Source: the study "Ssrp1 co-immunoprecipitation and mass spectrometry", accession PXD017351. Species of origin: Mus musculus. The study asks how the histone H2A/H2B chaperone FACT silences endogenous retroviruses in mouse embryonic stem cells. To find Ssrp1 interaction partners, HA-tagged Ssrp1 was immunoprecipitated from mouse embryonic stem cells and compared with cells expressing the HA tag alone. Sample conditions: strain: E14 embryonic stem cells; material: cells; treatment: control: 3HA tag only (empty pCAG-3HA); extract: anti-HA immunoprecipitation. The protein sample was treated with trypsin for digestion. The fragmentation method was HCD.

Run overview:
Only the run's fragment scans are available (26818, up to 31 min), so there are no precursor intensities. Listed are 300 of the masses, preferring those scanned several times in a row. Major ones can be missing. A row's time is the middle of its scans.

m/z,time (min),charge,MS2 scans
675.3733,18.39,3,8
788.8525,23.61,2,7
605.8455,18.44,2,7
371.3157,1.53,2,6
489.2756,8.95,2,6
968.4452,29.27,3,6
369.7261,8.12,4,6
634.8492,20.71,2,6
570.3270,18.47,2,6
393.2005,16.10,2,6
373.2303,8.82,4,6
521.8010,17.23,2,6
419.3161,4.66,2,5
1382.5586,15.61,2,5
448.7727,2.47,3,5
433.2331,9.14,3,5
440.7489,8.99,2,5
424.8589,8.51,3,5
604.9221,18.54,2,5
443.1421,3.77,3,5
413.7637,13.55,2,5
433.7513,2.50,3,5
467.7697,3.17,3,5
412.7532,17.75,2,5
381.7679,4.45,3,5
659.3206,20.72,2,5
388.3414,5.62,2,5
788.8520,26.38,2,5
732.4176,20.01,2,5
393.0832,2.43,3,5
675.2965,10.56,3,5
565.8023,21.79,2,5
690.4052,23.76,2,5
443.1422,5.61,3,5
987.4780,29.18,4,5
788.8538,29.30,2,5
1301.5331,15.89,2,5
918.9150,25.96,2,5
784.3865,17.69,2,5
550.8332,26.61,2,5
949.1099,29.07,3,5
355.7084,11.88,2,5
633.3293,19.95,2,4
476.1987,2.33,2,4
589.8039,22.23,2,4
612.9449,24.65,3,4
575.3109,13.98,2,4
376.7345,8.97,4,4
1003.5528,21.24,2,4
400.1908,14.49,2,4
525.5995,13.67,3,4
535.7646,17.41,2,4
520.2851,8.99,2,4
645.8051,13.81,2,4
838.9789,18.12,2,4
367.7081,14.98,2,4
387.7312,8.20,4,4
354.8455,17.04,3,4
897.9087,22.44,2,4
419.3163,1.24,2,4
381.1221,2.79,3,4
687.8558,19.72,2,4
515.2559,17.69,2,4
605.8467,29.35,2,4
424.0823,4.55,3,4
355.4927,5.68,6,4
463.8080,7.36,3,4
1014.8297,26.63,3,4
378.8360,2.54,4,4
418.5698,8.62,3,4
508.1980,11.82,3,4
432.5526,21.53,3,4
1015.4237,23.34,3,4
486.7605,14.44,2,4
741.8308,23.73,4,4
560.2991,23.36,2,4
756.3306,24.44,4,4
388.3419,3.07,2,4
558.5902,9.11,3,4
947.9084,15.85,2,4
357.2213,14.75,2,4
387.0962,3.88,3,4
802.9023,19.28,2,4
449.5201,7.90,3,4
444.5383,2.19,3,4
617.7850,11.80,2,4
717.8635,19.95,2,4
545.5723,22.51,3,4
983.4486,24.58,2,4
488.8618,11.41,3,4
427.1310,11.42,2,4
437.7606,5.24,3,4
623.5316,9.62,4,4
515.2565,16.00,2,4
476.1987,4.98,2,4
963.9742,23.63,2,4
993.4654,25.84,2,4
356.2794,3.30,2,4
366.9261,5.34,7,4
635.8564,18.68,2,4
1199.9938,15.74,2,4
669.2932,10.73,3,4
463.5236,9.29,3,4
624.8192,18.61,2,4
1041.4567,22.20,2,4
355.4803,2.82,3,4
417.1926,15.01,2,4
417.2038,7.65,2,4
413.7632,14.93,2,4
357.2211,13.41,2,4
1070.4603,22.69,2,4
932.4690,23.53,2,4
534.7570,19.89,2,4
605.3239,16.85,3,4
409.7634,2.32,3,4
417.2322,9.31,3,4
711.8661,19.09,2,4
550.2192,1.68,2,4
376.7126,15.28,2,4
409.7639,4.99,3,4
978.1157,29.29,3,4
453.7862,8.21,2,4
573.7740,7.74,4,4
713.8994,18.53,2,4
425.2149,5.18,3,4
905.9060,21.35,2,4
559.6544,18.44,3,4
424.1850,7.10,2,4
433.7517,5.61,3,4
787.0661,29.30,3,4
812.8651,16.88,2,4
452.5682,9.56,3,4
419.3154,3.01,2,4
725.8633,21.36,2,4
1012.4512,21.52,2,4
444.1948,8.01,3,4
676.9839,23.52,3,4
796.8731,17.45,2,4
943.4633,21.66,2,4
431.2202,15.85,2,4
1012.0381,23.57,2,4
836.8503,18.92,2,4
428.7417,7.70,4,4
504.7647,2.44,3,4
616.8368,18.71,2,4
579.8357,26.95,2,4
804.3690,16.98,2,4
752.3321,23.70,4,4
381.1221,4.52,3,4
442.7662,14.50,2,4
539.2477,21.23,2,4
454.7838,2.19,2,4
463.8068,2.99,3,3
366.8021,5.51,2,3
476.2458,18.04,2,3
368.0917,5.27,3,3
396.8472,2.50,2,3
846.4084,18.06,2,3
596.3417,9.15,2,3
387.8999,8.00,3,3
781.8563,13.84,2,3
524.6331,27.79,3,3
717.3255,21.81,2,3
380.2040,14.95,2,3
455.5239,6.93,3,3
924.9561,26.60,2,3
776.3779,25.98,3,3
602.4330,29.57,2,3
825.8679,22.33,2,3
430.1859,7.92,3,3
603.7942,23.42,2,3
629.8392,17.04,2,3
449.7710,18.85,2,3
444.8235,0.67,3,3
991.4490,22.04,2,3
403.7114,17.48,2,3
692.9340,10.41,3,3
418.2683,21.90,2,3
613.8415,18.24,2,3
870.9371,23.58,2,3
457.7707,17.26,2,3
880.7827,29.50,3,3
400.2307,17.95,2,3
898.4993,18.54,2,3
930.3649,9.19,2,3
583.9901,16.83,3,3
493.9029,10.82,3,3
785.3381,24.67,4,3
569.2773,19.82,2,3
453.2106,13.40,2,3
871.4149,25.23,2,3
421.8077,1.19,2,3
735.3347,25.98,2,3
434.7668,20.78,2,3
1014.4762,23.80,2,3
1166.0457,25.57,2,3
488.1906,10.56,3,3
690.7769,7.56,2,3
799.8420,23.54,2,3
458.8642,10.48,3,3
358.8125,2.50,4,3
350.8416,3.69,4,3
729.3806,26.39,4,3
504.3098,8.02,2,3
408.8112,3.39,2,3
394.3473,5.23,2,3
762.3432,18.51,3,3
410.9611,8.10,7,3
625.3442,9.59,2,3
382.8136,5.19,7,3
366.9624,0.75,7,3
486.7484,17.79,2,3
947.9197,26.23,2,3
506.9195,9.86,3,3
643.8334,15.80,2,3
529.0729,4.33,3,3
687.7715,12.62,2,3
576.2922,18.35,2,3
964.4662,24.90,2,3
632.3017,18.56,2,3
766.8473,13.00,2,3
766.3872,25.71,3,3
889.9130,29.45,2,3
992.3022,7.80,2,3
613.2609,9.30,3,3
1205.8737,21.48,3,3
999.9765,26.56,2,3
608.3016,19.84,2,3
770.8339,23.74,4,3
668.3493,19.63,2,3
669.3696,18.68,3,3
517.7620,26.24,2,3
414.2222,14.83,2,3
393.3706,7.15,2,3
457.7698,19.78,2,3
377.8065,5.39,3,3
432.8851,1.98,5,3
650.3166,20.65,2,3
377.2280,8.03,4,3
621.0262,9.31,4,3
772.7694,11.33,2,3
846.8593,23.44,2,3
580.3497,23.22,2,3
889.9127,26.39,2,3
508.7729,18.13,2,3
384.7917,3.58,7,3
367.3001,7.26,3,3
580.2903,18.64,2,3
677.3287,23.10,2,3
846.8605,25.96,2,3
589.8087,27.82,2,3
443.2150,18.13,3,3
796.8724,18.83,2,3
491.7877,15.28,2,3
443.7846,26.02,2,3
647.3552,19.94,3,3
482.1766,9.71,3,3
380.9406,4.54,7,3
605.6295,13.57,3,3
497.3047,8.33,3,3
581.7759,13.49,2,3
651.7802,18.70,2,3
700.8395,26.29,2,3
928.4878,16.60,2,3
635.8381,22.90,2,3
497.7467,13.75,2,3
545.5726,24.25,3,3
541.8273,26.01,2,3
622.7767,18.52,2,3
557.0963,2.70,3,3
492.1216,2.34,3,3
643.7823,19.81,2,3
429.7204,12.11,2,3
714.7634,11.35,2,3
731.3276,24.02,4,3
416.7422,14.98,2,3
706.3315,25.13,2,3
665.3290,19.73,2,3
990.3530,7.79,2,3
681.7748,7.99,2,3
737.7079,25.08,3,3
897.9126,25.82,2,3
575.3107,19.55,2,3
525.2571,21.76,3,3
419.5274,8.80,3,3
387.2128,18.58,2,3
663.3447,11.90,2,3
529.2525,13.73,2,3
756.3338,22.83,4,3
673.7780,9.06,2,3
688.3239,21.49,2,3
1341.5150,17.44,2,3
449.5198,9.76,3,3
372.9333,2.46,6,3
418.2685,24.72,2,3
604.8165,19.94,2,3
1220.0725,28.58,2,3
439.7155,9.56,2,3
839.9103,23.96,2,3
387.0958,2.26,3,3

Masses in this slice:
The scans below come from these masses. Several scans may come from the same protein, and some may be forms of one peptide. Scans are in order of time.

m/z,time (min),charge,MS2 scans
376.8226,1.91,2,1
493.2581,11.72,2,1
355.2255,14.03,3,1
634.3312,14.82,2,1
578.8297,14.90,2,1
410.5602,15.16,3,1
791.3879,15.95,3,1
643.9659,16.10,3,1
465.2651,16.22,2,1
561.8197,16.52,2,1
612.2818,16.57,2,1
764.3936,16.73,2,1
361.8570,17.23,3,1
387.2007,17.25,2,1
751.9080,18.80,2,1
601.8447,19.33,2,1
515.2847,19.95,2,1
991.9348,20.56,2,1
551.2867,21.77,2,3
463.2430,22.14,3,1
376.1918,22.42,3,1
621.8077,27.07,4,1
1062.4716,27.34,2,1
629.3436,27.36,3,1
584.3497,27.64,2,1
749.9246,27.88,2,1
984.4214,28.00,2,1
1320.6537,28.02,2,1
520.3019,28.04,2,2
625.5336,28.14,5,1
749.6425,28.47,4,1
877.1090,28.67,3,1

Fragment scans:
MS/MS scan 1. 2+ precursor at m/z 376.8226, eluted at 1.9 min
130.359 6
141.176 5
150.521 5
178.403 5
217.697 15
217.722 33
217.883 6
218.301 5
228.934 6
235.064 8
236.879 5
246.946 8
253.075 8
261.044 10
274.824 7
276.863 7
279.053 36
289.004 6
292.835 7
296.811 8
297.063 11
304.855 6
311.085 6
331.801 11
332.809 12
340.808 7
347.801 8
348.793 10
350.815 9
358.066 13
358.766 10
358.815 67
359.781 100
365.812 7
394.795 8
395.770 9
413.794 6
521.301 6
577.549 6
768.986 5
Possible identities: no confident match

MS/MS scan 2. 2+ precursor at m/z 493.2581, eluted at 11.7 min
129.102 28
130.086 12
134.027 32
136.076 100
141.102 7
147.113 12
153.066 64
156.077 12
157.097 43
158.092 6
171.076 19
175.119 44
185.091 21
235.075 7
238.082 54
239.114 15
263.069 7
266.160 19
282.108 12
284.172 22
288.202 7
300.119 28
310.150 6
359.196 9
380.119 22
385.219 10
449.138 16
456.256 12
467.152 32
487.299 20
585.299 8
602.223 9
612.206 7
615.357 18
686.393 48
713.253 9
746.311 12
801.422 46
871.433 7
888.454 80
Possible identities: {"PSDAQQALR": 0.99}
Protein: Lamina-associated polypeptide 2, isoforms alpha/zeta (Tmpo, Q61033)
Matched peaks:
157.097	a2
158.092	y1-NH3
175.119	y1
185.091	b2
282.108	b3-H2O
288.202	y2
300.119	b3
487.299	y4
615.357	y5
686.393	y6
801.422	y7
871.433	y8-NH3
888.454	y8

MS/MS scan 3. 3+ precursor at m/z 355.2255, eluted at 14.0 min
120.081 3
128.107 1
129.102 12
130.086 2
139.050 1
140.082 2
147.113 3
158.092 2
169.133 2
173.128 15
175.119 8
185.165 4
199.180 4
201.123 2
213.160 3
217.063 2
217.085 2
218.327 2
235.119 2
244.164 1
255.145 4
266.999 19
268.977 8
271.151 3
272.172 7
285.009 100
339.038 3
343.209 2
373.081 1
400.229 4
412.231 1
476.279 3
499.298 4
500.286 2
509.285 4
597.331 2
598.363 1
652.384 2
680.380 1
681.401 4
Possible identities: {"SLLLKPHQK": 0.90}
Protein: Serine/threonine-protein kinase PLK1 (Plk1, Q07832)
Matched peaks:
129.102	y1-H2O
130.086	y1-NH3
147.113	y1
173.128	a2
201.123	b2
255.145	y4++
412.231	y3
509.285	y4

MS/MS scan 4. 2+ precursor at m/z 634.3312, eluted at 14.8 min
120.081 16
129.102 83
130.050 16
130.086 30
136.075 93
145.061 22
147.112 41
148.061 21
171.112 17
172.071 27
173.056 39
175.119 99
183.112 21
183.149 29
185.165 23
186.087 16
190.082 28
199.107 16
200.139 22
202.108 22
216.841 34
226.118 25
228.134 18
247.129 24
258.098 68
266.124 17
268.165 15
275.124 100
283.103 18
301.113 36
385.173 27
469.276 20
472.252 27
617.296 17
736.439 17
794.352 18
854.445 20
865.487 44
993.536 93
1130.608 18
Possible identities: {"HHQEVISVYR": 0.99}
Protein: Ankycorbin (Rai14, Q9EP71)
Matched peaks:
136.075	imm. Y
175.119	y1
247.129	a2
275.124	b2
385.173	b3-H2O
736.439	y6
865.487	y7
993.536	y8
1130.608	y9

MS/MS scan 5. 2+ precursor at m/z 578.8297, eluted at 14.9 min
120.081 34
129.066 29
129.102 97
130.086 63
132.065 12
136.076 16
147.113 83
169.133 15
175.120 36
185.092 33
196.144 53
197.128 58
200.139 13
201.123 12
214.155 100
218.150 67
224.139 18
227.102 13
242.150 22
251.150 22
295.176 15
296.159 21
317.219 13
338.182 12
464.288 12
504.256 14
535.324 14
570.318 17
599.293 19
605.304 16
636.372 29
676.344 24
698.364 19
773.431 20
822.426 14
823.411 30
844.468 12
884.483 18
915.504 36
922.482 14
Possible identities: {"QIAAHTAFVAK": 0.99}
Protein: Lamina-associated polypeptide 2, isoforms alpha/zeta (Tmpo, Q61033)
Matched peaks:
120.081	imm. F
129.102	y1-H2O
130.086	y1-NH3
147.113	y1
200.139	y2-H2O
201.123	y2-NH3
214.155	a2
218.150	y2
224.139	b2-H2O
242.150	b2
295.176	b3-H2O
296.159	b3-NH3
317.219	y3
338.182	b7-H2O++
464.288	y4
504.256	b5-NH3
535.324	y5
570.318	prec-NH3++
605.304	b6-NH3
636.372	y6
676.344	b7-NH3
773.431	y7
822.426	b8-H2O
823.411	b8-NH3
844.468	y8
915.504	y9
922.482	b9-NH3

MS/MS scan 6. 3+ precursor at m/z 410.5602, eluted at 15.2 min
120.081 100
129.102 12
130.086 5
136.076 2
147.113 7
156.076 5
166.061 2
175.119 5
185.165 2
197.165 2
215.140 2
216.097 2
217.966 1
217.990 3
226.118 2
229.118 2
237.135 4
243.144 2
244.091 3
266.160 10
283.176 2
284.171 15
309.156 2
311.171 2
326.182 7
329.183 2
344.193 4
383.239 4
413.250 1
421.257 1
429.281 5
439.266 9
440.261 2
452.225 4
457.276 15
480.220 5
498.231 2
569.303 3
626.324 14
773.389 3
Possible identities: {"KGGTLFGGEVHK": 0.99}
Protein: Lamina-associated polypeptide 2, isoforms alpha/zeta (Tmpo, Q61033)
Matched peaks:
120.081	imm. F
129.102	y1-H2O
130.086	y1-NH3
147.113	y1
215.140	int(TL)
216.097	int(GGT)
226.118	b3-NH3
229.118	int(EV)
237.135	int(VH)
243.144	b3
244.091	int(GGE)
266.160	y2-H2O
284.171	y2
326.182	b4-H2O
329.183	int(GGTL)
344.193	b4
383.239	y3
429.281	a5
439.266	b5-H2O
457.276	b5
569.303	y5
626.324	y6
773.389	y7

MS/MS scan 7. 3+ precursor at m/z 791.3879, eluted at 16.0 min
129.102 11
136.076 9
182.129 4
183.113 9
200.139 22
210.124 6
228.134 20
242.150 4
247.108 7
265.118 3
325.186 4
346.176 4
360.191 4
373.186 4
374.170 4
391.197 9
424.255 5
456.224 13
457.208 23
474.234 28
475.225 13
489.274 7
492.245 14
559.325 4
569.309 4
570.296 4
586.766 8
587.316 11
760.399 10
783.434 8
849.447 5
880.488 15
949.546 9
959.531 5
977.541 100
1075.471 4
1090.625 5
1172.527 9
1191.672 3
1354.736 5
Possible identities: {"LAEKEQAEATKPPAEAC[+58.0055]EELR with an M+1 precursor": 0.60}
Protein: Ankycorbin (Rai14, Q9EP71), if the peptide is right
Matched peaks:
424.255	b4-H2O
586.766	y10++
1075.471	y9
1172.527	y10

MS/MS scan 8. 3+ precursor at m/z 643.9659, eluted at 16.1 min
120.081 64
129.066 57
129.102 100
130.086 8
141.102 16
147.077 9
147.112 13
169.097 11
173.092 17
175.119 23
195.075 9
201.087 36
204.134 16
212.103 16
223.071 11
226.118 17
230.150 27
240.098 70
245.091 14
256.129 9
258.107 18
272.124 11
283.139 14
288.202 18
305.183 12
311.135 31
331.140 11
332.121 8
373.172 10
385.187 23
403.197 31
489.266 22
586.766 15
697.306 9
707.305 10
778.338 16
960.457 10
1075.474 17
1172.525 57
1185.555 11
Possible identities: {"EQAEATKPPAEAC[+58.0055]EELR": 0.90}
Protein: Ankycorbin (Rai14, Q9EP71)
Matched peaks:
175.119	y1
240.098	b2-H2O
258.107	b2
272.124	int(AEA)
288.202	y2
311.135	b3-H2O
373.172	int(AEAT)
586.766	y10++
707.305	y5
778.338	y6
1075.474	y9
1172.525	y10

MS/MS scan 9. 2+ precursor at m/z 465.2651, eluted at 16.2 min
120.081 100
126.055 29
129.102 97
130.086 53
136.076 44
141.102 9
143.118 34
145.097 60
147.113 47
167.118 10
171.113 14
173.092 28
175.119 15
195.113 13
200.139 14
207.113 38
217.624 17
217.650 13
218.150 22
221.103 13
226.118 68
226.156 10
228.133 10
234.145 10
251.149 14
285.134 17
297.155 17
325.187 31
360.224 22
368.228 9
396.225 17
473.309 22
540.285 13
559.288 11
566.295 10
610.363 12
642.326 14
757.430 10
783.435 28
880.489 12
Possible identities: {"TAFHLAAAK": 0.99}
Protein: Ankycorbin (Rai14, Q9EP71)
Matched peaks:
120.081	imm. F
129.102	y1-H2O
130.086	y1-NH3
145.097	a2
147.113	y1
173.092	b2
200.139	y2-H2O
218.150	y2
360.224	y4
473.309	y5
610.363	y6
757.430	y7

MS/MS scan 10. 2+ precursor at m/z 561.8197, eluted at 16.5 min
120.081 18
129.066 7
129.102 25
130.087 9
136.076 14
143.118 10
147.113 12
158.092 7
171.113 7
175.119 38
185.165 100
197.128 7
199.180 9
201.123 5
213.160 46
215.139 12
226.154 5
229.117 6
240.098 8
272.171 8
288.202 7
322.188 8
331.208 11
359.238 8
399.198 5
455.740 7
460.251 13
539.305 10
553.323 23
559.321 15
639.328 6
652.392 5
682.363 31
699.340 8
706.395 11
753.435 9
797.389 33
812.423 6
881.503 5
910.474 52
Possible identities: {"VILDEGHAIR": 0.99}
Protein: Helicase-like transcription factor (Hltf, Q6PCN7)
Matched peaks:
158.092	y1-NH3
175.119	y1
185.165	a2
201.123	int(LD-CO)
213.160	b2
229.117	int(LD)
288.202	y2
322.188	int(HAI)
359.238	y3
399.198	y7++
455.740	y8++
553.323	y5
682.363	y6
797.389	y7
910.474	y8

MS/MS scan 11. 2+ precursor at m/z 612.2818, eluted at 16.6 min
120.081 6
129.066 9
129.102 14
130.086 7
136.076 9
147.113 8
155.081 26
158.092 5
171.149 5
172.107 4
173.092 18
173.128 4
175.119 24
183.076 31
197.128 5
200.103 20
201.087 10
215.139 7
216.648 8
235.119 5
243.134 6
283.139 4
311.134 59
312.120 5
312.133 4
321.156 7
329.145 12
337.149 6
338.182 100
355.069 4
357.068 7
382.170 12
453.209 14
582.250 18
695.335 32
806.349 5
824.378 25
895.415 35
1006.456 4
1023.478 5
Possible identities: {"EAQAELEDYR": 0.99}
Protein: Ankycorbin (Rai14, Q9EP71)
Matched peaks:
136.076	imm. Y
158.092	y1-NH3
172.107	int(AQ-CO)
173.092	a2
175.119	y1
183.076	b2-H2O
200.103	int(AQ)
201.087	b2
215.139	int(EL-CO)
243.134	int(EL)
311.134	b3-H2O
312.120	b3-NH3
321.156	y2-NH3
329.145	b3
338.182	y2
382.170	b4-H2O
453.209	y3
582.250	y4
695.335	y5
824.378	y6
895.415	y7
1006.456	y8-NH3
1023.478	y8

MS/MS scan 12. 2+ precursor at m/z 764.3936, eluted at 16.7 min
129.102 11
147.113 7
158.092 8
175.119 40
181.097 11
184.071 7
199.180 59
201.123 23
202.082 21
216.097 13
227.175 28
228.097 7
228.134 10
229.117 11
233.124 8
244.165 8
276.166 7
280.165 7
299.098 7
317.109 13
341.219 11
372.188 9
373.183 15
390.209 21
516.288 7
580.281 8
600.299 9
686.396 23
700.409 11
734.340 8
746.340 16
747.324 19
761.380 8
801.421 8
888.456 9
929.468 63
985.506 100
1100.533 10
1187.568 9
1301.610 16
Compared with scan 2, the neutral mass is about 542.27 Da heavier. Recurring here: that scan's y1, y6, y7 and y8.
Possible identities: {"IINSDPSDAQQALR": 0.99}
Protein: Lamina-associated polypeptide 2, isoforms alpha/zeta (Tmpo, Q61033)
Matched peaks:
158.092	y1-NH3
175.119	y1
184.071	int(NS-H2O)
199.180	a2
202.082	int(NS)
227.175	b2
228.134	int(IN)
299.098	int(NSD-H2O)
317.109	int(NSD)
341.219	b3
686.396	y6
801.421	y7
888.456	y8
985.506	y9
1100.533	y10
1187.568	y11
1301.610	y12

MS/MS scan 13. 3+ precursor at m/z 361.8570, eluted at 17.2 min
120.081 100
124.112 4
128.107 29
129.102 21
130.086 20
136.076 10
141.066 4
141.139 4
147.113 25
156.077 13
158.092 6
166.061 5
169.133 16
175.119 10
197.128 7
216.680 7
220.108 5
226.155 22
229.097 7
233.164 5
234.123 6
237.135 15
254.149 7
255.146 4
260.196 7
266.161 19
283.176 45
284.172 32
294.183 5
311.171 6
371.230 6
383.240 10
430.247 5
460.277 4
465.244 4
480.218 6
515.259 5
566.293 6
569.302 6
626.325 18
Compared with scan 6, the neutral mass is about 146.11 Da lighter. Recurring here: that scan's y1, y2, y3, y5 and y6. Moved by the same mass: that scan's b5 to 311.171 (b4 here).
Possible identities: {"GGT(-h2o)LFGGEVHK": 0.80}
Protein: Lamina-associated polypeptide 2, isoforms alpha/zeta (Tmpo, Q61033), if the peptide is right
Matched peaks:
120.081	imm. F
129.102	y1-H2O
130.086	y1-NH3
141.066	int(GT(-h2o))
147.113	y1
169.133	int(T(-h2o)L-CO)
197.128	int(T(-h2o)L)
237.135	int(VH)
254.149	int(GT(-h2o)L)
266.161	y2-H2O
283.176	a4
284.172	y2
311.171	b4
383.240	y3
515.259	b6
569.302	y5
626.325	y6

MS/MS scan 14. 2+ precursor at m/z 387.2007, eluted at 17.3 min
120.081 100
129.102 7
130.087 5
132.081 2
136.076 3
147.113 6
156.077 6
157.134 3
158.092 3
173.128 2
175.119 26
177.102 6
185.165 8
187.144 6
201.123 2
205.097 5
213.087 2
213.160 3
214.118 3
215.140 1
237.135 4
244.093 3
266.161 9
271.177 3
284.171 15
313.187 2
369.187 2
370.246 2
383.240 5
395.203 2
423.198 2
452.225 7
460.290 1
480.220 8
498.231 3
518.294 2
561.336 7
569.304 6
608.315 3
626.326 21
Relative to scan 6, this peptide measures about 456.27 Da lighter. The peaks in common include that scan's y1, y2, y3, y5 and y6.
Possible identities: {"FGGEVHK": 0.99}
Protein: Lamina-associated polypeptide 2, isoforms alpha/zeta (Tmpo, Q61033)
Matched peaks:
120.081	imm. F
129.102	y1-H2O
130.087	y1-NH3
147.113	y1
177.102	a2
205.097	b2
237.135	int(VH)
244.093	int(GGE)
266.161	y2-H2O
284.171	y2
383.240	y3
423.198	int(GEVH)
569.304	y5
608.315	y6-H2O
626.326	y6

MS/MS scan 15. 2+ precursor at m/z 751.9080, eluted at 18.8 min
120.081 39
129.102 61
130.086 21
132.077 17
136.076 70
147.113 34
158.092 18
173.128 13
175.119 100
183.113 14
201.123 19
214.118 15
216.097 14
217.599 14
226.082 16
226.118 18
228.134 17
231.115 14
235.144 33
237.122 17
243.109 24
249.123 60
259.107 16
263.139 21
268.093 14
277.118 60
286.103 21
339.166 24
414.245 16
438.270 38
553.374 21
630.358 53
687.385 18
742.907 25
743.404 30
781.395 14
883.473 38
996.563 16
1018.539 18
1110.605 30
Possible identities: {"EFVNLNRPVASTR": 0.90}
Protein: 18S rRNA aminocarboxypropyltransferase (Tsr3, Q5HZH2)
Matched peaks:
120.081	imm. F
158.092	y1-NH3
175.119	y1
214.118	int(VN)
228.134	int(NL)
249.123	a2
259.107	b2-H2O
277.118	b2
630.358	y6
687.385	y12++
742.907	prec-H2O++
743.404	prec-NH3++
883.473	y8-NH3
996.563	y9-NH3
1110.605	y10-NH3

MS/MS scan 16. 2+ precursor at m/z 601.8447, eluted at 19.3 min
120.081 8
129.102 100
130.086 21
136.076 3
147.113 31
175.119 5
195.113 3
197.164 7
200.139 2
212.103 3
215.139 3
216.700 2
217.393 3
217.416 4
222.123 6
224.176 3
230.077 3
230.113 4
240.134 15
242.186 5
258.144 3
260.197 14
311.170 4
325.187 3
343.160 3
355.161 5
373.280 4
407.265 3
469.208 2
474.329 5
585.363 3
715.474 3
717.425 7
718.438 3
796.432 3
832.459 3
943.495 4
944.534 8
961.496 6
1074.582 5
Possible identities: {"KLEDGPK(fo)FLK": 0.90}
Protein: Elongation factor 1-alpha 1 (Eef1a1, P10126)
Matched peaks:
120.081	imm. F
129.102	y1-H2O
130.086	y1-NH3
147.113	y1
224.176	b2-H2O
242.186	b2
260.197	y2
311.170	int(GPK(fo))
407.265	y3
717.425	y6
832.459	y7
943.495	b8
961.496	y8
1074.582	y9

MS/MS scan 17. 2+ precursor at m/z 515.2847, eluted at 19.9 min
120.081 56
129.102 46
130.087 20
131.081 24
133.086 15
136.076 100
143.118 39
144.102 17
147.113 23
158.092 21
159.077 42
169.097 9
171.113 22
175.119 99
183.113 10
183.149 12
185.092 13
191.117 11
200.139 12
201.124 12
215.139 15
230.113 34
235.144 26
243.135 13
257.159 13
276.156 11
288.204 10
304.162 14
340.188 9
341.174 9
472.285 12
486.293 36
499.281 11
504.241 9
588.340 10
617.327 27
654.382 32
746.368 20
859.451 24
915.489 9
Possible identities: {"AVLELEAER": 0.99}
Protein: Helicase-like transcription factor (Hltf, Q6PCN7)
Matched peaks:
143.118	a2
158.092	y1-NH3
171.113	b2
175.119	y1
304.162	y2
504.241	y4
617.327	y5
746.368	y6
859.451	y7

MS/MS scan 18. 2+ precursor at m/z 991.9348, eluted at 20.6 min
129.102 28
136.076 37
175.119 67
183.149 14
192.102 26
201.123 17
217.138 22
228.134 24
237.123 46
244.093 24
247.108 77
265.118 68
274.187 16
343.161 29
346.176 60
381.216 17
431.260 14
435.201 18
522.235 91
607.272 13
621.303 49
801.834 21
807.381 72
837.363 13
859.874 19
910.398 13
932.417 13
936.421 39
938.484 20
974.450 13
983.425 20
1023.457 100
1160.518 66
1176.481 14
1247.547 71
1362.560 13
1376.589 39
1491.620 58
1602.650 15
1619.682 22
Possible identities: {"YTVQDESHSEWVSC[+58.0055]VR": 0.90}
Protein: Small ribosomal subunit protein RACK1 (Rack1, P68040)
Matched peaks:
136.076	imm. Y
175.119	y1
201.123	int(TV)
228.134	int(VQ)
237.123	a2
244.093	int(QD)
247.108	b2-H2O
265.118	b2
274.187	y2
343.161	int(VQD)
346.176	b3-H2O
435.201	y3
522.235	y4
607.272	b5
621.303	y5
801.834	y13-NH3++
807.381	y6
859.874	y14++
910.398	y15++
936.421	y7
983.425	prec-NH3++
1023.457	y8
1160.518	y9
1176.481	b10
1247.547	y10
1362.560	b11
1376.589	y11
1491.620	y12
1602.650	y13-NH3
1619.682	y13

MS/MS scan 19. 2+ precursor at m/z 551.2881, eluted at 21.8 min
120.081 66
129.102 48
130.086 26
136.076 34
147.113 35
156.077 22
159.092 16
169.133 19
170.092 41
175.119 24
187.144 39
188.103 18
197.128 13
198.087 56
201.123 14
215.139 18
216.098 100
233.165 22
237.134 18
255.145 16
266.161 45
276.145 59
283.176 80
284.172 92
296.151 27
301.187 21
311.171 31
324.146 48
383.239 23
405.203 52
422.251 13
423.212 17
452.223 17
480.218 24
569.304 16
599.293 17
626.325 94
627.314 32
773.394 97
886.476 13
Compared with scan 6, the neutral mass is about 128.10 Da lighter. Shared peaks include scan 6's y1, y2, y3, y5, y6 and y7. Shifted by that mass: that scan's b4 to 216.098 (b3 here).
Possible identities: {"GGTLFGGEVHK": 0.99}
Protein: Lamina-associated polypeptide 2, isoforms alpha/zeta (Tmpo, Q61033)
Matched peaks:
120.081	imm. F
129.102	y1-H2O
130.086	y1-NH3
147.113	y1
187.144	int(TL-CO)
188.103	a3
197.128	int(TL-H2O)
198.087	b3-H2O
215.139	int(TL)
216.098	b3
237.134	int(VH)
266.161	y2-H2O
284.172	y2
311.171	b4-H2O
383.239	y3
569.304	y5
626.325	y6
773.394	y7
886.476	y8

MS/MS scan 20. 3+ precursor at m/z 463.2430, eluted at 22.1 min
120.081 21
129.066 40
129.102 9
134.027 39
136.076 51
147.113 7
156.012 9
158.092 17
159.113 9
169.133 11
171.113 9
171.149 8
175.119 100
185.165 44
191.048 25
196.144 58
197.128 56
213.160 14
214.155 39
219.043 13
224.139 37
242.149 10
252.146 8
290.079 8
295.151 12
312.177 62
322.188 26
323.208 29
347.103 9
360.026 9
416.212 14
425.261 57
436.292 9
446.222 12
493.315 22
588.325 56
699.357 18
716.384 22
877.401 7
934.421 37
Possible identities: {"QIVLGC[+58.0055]QYLHR": 0.90}
Protein: Serine/threonine-protein kinase PLK1 (Plk1, Q07832)
Matched peaks:
136.076	imm. Y
158.092	y1-NH3
171.113	int(LG)
175.119	y1
185.165	int(IV-CO)
191.048	int(GC[+58.0055]-CO)
213.160	int(IV)
214.155	a2
219.043	int(GC[+58.0055])
224.139	b2-H2O
242.149	b2
290.079	int(C[+58.0055]Q)
295.151	y2-NH3
312.177	y2
323.208	b3-H2O
347.103	int(GC[+58.0055]Q)
425.261	y3
436.292	b4-H2O
493.315	b5-H2O
588.325	y4
699.357	y5-NH3
716.384	y5
877.401	y6
934.421	y7

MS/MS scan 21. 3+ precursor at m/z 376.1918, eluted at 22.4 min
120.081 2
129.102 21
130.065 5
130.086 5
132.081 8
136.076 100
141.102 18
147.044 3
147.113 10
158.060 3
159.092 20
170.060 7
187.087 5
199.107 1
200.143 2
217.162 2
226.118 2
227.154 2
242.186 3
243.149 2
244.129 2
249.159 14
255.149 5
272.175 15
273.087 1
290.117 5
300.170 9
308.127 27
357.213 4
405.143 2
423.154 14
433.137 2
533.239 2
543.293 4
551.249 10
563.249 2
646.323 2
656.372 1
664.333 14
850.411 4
Possible identities: {"YLWLKDC[+58.0055]K": 0.90}
Protein: Lamina-associated polypeptide 2, isoforms alpha/zeta (Tmpo, Q61033)
Matched peaks:
129.102	y1-H2O
130.086	y1-NH3
136.076	imm. Y
147.113	y1
159.092	imm. W
242.186	int(LK)
244.129	int(KD)
249.159	a2
272.175	int(LW-CO)
290.117	y2-H2O
300.170	int(LW)
308.127	y2
357.213	int(LKD)
405.143	y3-H2O
423.154	y3
533.239	y4-H2O
543.293	int(WLKD)
551.249	y4
646.323	y5-H2O
664.333	y5
850.411	y6

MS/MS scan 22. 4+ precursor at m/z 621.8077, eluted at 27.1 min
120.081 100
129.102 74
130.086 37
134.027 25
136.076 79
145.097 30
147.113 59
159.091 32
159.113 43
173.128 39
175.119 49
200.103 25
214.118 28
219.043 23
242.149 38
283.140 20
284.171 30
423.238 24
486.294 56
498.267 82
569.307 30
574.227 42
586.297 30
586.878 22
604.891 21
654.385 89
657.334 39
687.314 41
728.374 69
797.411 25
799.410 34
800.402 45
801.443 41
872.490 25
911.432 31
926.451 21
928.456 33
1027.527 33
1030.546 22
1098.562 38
Possible identities: {"TALHYAAAQGC[+58.0055]LQAVQLLC[+58.0055]EHK": 0.90}
Protein: Ankycorbin (Rai14, Q9EP71)
Matched peaks:
129.102	y1-H2O
130.086	y1-NH3
136.076	imm. Y
145.097	a2
147.113	y1
200.103	int(AQ)
214.118	int(AAA)
219.043	int(GC[+58.0055])
242.149	int(LQ)
284.171	y2
423.238	b4
574.227	y4
586.297	b5
657.334	b6
687.314	y5
728.374	b7
799.410	b8
800.402	y6
911.432	y7-NH3
928.456	y7
1027.527	y8
1098.562	y9

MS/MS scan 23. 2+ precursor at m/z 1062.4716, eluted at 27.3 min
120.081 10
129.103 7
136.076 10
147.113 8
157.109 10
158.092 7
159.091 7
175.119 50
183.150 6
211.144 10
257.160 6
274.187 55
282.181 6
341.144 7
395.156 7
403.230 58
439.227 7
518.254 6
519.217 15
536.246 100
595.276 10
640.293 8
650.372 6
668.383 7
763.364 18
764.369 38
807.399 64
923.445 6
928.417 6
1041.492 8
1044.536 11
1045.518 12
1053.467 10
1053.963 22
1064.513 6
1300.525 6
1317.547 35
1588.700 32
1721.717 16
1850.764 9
Possible identities: {"RTYDAASYLC[+58.0055]DAAFDEVR": 0.90}
Protein: Lamina-associated polypeptide 2, isoforms alpha/zeta (Tmpo, Q61033)
Matched peaks:
120.081	imm. F
136.076	imm. Y
157.109	y1-H2O
158.092	y1-NH3
175.119	y1
257.160	y2-NH3
274.187	y2
403.230	y3
518.254	y4
519.217	b4-NH3
536.246	b4
807.399	y7
928.417	b8
1041.492	b9
1053.467	prec-H2O++
1053.963	prec-NH3++
1300.525	b11-NH3
1317.547	b11
1588.700	y14
1721.717	b15
1850.764	b16

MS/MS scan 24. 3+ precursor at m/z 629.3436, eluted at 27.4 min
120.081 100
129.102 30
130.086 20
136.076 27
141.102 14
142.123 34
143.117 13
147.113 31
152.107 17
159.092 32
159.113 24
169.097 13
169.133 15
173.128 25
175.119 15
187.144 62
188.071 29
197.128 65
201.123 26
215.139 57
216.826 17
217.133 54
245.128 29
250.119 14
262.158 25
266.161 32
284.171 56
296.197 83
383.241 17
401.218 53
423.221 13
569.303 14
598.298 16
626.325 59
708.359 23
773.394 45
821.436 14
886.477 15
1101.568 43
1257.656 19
Relative to scan 6, the neutral mass is about 656.35 Da heavier. Shared peaks include that scan's y1, y2, y3, y5, y6 and y7.
Possible identities: {"LTVAPFK(fo)GGTLFGGEVHK": 0.90}
Protein: Lamina-associated polypeptide 2, isoforms alpha/zeta (Tmpo, Q61033)
Matched peaks:
120.081	imm. F
129.102	y1-H2O
130.086	y1-NH3
141.102	int(AP-CO)
147.113	y1
169.097	int(AP)
173.128	int(TV-CO)
187.144	a2
197.128	b2-H2O
201.123	int(TV)
215.139	b2
217.133	int(PF-CO)
245.128	int(PF)
266.161	y2-H2O
284.171	y2
296.197	b3-H2O
383.241	y3
401.218	int(PFK(fo))
569.303	y5
626.325	y6
773.394	y7
886.477	y8
1101.568	y11
1257.656	y12

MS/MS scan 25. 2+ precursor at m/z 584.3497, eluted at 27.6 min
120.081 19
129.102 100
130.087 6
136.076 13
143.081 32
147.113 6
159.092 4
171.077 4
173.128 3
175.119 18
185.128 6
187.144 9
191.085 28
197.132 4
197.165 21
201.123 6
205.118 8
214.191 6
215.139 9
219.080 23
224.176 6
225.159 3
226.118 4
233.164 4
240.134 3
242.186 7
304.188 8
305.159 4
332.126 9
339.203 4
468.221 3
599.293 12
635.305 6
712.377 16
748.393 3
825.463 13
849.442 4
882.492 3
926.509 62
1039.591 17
Possible identities: {"KITLLNYFR": 0.99}
Protein: Serine/threonine-protein kinase PLK1 (Plk1, Q07832)
Matched peaks:
120.081	imm. F
136.076	imm. Y
175.119	y1
214.191	a2
224.176	b2-H2O
225.159	b2-NH3
242.186	b2
305.159	y2-NH3
468.221	y3-NH3
599.293	y4
712.377	y5
825.463	y6
926.509	y7
1039.591	y8

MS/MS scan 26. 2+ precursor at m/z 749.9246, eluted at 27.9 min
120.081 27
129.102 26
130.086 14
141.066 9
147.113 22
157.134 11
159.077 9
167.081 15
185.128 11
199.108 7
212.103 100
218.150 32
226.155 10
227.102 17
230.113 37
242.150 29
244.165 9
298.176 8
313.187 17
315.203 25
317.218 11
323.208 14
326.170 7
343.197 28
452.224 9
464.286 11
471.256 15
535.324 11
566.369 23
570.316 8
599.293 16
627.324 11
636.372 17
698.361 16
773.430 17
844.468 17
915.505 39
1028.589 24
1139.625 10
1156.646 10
Relative to scan 5, the neutral mass is about 342.19 Da heavier. The peaks in common include that scan's y2, y3, y4, y5, y6, y7, y8 and y9.
Possible identities: {"ASALQIAAHTAFVAK": 0.99}
Protein: Lamina-associated polypeptide 2, isoforms alpha/zeta (Tmpo, Q61033)
Matched peaks:
120.081	imm. F
129.102	y1-H2O
130.086	y1-NH3
141.066	b2-H2O
147.113	y1
157.134	int(AL-CO)
159.077	b2
185.128	int(AL)
212.103	b3-H2O
218.150	y2
230.113	b3
242.150	int(LQ)
313.187	int(ALQ)
315.203	a4
317.218	y3
343.197	b4
464.286	y4
471.256	b5
535.324	y5
570.316	y11-NH3++
636.372	y6
773.430	y7
844.468	y8
915.505	y9
1028.589	y10
1139.625	y11-NH3
1156.646	y11

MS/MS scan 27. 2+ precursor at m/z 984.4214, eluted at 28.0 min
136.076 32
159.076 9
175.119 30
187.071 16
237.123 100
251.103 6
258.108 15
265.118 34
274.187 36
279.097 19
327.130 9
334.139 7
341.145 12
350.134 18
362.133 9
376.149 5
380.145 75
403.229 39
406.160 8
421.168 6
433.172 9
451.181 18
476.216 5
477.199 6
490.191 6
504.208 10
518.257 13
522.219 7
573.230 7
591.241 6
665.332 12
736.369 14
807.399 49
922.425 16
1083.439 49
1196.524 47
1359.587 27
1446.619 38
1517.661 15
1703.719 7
Against scan 23, this peptide measures about 156.10 Da lighter. The peaks in common include that scan's y1, y2, y3, y4 and y7. Shifted by that mass: that scan's b4 to 380.145 (b3 here).
Possible identities: {"TYDAASYLC[+58.0055]DAAFDEVR": 0.90}
Protein: Lamina-associated polypeptide 2, isoforms alpha/zeta (Tmpo, Q61033)
Matched peaks:
136.076	imm. Y
159.076	int(AS)
175.119	y1
187.071	int(DA)
237.123	a2
251.103	int(SY)
258.108	int(DAA)
265.118	b2
274.187	y2
279.097	int(YD)
334.139	int(AFD)
350.134	int(YDA)
362.133	b3-H2O
380.145	b3
403.229	y3
421.168	int(YDAA)
433.172	b4-H2O
451.181	b4
504.208	b5-H2O
518.257	y4
522.219	b5
591.241	b6-H2O
736.369	y6
807.399	y7
922.425	y8
1083.439	y9
1196.524	y10
1359.587	y11
1446.619	y12
1517.661	y13
1703.719	y15

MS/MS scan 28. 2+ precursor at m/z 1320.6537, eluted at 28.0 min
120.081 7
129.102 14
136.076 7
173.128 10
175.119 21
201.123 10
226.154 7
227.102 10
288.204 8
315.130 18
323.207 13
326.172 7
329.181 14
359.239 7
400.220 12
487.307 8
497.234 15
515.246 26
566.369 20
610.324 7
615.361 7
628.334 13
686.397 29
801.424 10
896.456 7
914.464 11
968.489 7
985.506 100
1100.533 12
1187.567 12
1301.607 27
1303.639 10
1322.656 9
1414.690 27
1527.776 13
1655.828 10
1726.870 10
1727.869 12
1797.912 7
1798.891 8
Compared with scan 12, the neutral mass is about 1112.52 Da heavier. Shared peaks include that scan's y1, y6, y7, y10, y11 and y12.
Possible identities: {"SLQADISQAAQIINSDPSDAQQALR": 0.90}
Protein: Lamina-associated polypeptide 2, isoforms alpha/zeta (Tmpo, Q61033)
Matched peaks:
173.128	a2
175.119	y1
201.123	b2
288.204	y2
315.130	int(QAD)
329.181	b3
359.239	y3
400.220	b4
487.307	y4
497.234	b5-H2O
515.246	b5
610.324	b6-H2O
615.361	y5
628.334	b6
686.397	y6
801.424	y7
896.456	b9-H2O
914.464	b9
968.489	y9-NH3
985.506	b10
1100.533	y10
1187.567	y11
1301.607	y12
1414.690	y13
1527.776	y14
1655.828	b16
1726.870	y16
1727.869	y16 M+1
1797.912	y17

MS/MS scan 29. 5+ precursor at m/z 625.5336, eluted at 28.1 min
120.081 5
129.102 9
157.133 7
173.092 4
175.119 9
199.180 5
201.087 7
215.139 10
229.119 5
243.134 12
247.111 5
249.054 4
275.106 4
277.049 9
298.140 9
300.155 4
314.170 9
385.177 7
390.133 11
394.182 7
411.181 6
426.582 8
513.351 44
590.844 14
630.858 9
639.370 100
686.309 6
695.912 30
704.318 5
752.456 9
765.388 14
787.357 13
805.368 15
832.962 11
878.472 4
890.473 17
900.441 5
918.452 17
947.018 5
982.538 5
Possible identities: {"KDGSASGTTLLEALDC[+58.0055]ILPPTRPTDKPLR": 0.90}
Protein: Elongation factor 1-alpha 1 (Eef1a1, P10126)
Matched peaks:
173.092	int(EA-CO)
175.119	y1
201.087	int(EA)
215.139	int(TL)
229.119	int(LD)
243.134	int(LE)
247.111	int(C[+58.0055]I-CO)
249.054	int(DC[+58.0055]-CO)
275.106	int(C[+58.0055]I)
277.049	int(DC[+58.0055])
300.155	int(ALD)
314.170	int(LEA)
390.133	int(LDC[+58.0055])
394.182	b9-H2O++
426.582	y11+++
513.351	y4
590.844	y10++
630.858	y11-NH3++
639.370	y11++
686.309	b8-H2O
695.912	y12++
704.318	b8
752.456	y13++
787.357	b9-H2O
805.368	b9
832.962	y14++
890.473	y15++
900.441	b10-H2O
918.452	b10
947.018	y16++
982.538	y17++

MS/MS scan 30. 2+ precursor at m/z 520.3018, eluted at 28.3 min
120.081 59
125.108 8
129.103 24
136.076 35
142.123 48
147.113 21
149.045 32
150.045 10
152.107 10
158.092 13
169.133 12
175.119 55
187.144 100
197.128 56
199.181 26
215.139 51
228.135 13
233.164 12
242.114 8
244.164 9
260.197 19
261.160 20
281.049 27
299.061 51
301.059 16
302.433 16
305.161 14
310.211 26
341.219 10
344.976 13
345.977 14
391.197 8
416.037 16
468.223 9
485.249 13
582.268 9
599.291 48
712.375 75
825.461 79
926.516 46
Relative to scan 25, this peptide measures about 128.10 Da lighter. The peaks in common include scan 25's y1, y4, y5, y6 and y7.
Possible identities: {"ITLLNYFR": 0.99}
Protein: Serine/threonine-protein kinase PLK1 (Plk1, Q07832)
Matched peaks:
120.081	imm. F
136.076	imm. Y
158.092	y1-NH3
175.119	y1
187.144	a2
197.128	b2-H2O
215.139	b2
228.135	int(LN)
305.161	y2-NH3
310.211	b3-H2O
341.219	int(LLN)
391.197	int(LNY)
468.223	y3-NH3
485.249	y3
582.268	y4-NH3
599.291	y4
712.375	y5
825.461	y6
926.516	y7

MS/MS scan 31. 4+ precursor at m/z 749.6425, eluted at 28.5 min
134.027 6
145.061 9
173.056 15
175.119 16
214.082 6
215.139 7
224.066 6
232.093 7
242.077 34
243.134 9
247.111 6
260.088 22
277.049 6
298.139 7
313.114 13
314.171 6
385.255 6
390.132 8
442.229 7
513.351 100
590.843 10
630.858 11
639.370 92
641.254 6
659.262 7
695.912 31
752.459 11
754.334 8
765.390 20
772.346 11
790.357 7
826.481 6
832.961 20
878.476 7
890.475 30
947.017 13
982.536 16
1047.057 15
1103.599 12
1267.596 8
Against scan 29, this peptide measures about 128.09 Da lighter. The peaks in common include scan 29's y10++, y11++, y12++, y13++, y14++, y15++, y16++ and y17++. Moved by the same mass: that scan's b10 to 790.357 (b9 here).
Possible identities: {"DGSASGTTLLEALDC[+58.0055]ILPPTRPTDKPLR": 0.90}
Protein: Elongation factor 1-alpha 1 (Eef1a1, P10126)
Matched peaks:
145.061	a2
173.056	b2
175.119	y1
215.139	int(TL)
232.093	a3
242.077	b3-H2O
243.134	int(LE)
260.088	b3
277.049	int(DC[+58.0055])
313.114	b4-H2O
314.171	int(LEA)
385.255	y3
390.132	int(LDC[+58.0055])
442.229	int(PTDK)
513.351	y4
590.843	y10++
630.858	y11-NH3++
639.370	y11++
659.262	b8-H2O
695.912	y12++
752.459	y13++
772.346	b9-H2O
790.357	b9
826.481	y7
832.961	y14++
890.475	y15++
947.017	y16++
982.536	y17++
1047.057	y18++
1103.599	y19++

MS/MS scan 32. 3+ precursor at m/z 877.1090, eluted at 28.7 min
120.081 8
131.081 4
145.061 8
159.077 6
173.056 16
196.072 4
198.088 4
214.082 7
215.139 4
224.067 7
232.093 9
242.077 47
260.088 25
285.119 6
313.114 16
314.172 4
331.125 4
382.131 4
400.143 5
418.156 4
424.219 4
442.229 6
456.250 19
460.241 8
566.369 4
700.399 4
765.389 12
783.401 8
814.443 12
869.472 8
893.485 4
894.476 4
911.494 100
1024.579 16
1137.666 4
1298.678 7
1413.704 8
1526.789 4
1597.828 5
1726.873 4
Against scan 31, this peptide measures about 366.24 Da lighter. Shared peaks include scan 31's b2 and b3. Moved by the same mass, divided by the ion's charge: that scan's y7 to 460.241 (y4 here), y11++ to 456.250 (y8++ here).
Possible identities: {"DGSASGTTLLEALDC[+58.0055]ILPPTRPTDK": 0.90}
Protein: Elongation factor 1-alpha 1 (Eef1a1, P10126)
Matched peaks:
131.081	int(SA-CO)
145.061	a2
159.077	int(SA)
173.056	b2
215.139	int(TL)
232.093	a3
242.077	b3-H2O
260.088	b3
313.114	b4-H2O
314.172	int(LEA)
331.125	b4
400.143	b5-H2O
418.156	b5
442.229	y4-H2O
456.250	y8++
460.241	y4
814.443	y7
893.485	y8-H2O
894.476	y8-NH3
911.494	y8
1024.579	y9
1137.666	y10
1298.678	y11
1413.704	y12
1526.789	y13
1597.828	y14
1726.873	y15

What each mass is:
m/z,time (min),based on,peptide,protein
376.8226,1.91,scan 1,not assigned,-
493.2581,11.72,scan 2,PSDAQQALR,Tmpo
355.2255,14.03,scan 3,SLLLKPHQK,Plk1
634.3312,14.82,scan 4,HHQEVISVYR,Rai14
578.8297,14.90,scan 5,QIAAHTAFVAK,Tmpo
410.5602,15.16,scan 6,KGGTLFGGEVHK,Tmpo
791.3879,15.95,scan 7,LAEKEQAEATKPPAEAC[+58.0055]EELR with an M+1 precursor (uncertain),"Rai14, if the peptide is right"
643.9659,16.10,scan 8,EQAEATKPPAEAC[+58.0055]EELR,Rai14
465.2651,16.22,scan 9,TAFHLAAAK,Rai14
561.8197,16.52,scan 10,VILDEGHAIR,Hltf
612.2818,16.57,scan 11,EAQAELEDYR,Rai14
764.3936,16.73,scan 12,IINSDPSDAQQALR,Tmpo
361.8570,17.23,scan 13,GGT(-h2o)LFGGEVHK (uncertain),"Tmpo, if the peptide is right"
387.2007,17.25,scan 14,FGGEVHK,Tmpo
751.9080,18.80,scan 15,EFVNLNRPVASTR,Tsr3
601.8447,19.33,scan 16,KLEDGPK(fo)FLK,Eef1a1
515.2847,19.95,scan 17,AVLELEAER,Hltf
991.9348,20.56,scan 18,YTVQDESHSEWVSC[+58.0055]VR,Rack1
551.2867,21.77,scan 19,GGTLFGGEVHK,Tmpo
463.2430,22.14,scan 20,QIVLGC[+58.0055]QYLHR,Plk1
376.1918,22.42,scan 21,YLWLKDC[+58.0055]K,Tmpo
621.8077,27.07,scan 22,TALHYAAAQGC[+58.0055]LQAVQLLC[+58.0055]EHK,Rai14
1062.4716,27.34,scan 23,RTYDAASYLC[+58.0055]DAAFDEVR,Tmpo
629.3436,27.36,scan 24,LTVAPFK(fo)GGTLFGGEVHK,Tmpo
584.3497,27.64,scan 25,KITLLNYFR,Plk1
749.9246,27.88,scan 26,ASALQIAAHTAFVAK,Tmpo
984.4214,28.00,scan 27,TYDAASYLC[+58.0055]DAAFDEVR,Tmpo
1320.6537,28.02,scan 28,SLQADISQAAQIINSDPSDAQQALR,Tmpo
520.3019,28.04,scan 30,ITLLNYFR,Plk1
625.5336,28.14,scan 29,KDGSASGTTLLEALDC[+58.0055]ILPPTRPTDKPLR,Eef1a1
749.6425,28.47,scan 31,DGSASGTTLLEALDC[+58.0055]ILPPTRPTDKPLR,Eef1a1
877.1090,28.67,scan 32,DGSASGTTLLEALDC[+58.0055]ILPPTRPTDK,Eef1a1

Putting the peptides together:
- Scans 2, 5, 6, 12, 14, 19, 21, 23, 24, 26, 27 and 28: 12 peptides of Lamina-associated polypeptide 2, isoforms alpha/zeta (Tmpo, Q61033). These scans cover residues 576-615, 619-636, 651-658 and 667-684 of its 693 residues. Scan 13 may belong here too.
- Scans 3, 20, 25 and 30: 4 peptides of Serine/threonine-protein kinase PLK1 (Plk1, Q07832). These scans cover residues 87-95, 159-169 and 475-483 of its 603 residues.
- Scans 4, 8, 9, 11 and 22: 5 peptides of Ankycorbin (Rai14, Q9EP71). These scans cover residues 55-63, 121-142, 564-580, 654-663 and 937-946 of its 979 residues. Scan 7 may belong here too.
- Scans 10 and 17: 2 peptides of Helicase-like transcription factor (Hltf, Q6PCN7). These scans cover residues 548-557 and 566-574 of its 1003 residues.
- Scans 16, 29, 31 and 32: 4 peptides of Elongation factor 1-alpha 1 (Eef1a1, P10126). These scans cover residues 219-247 and 386-395 of its 462 residues.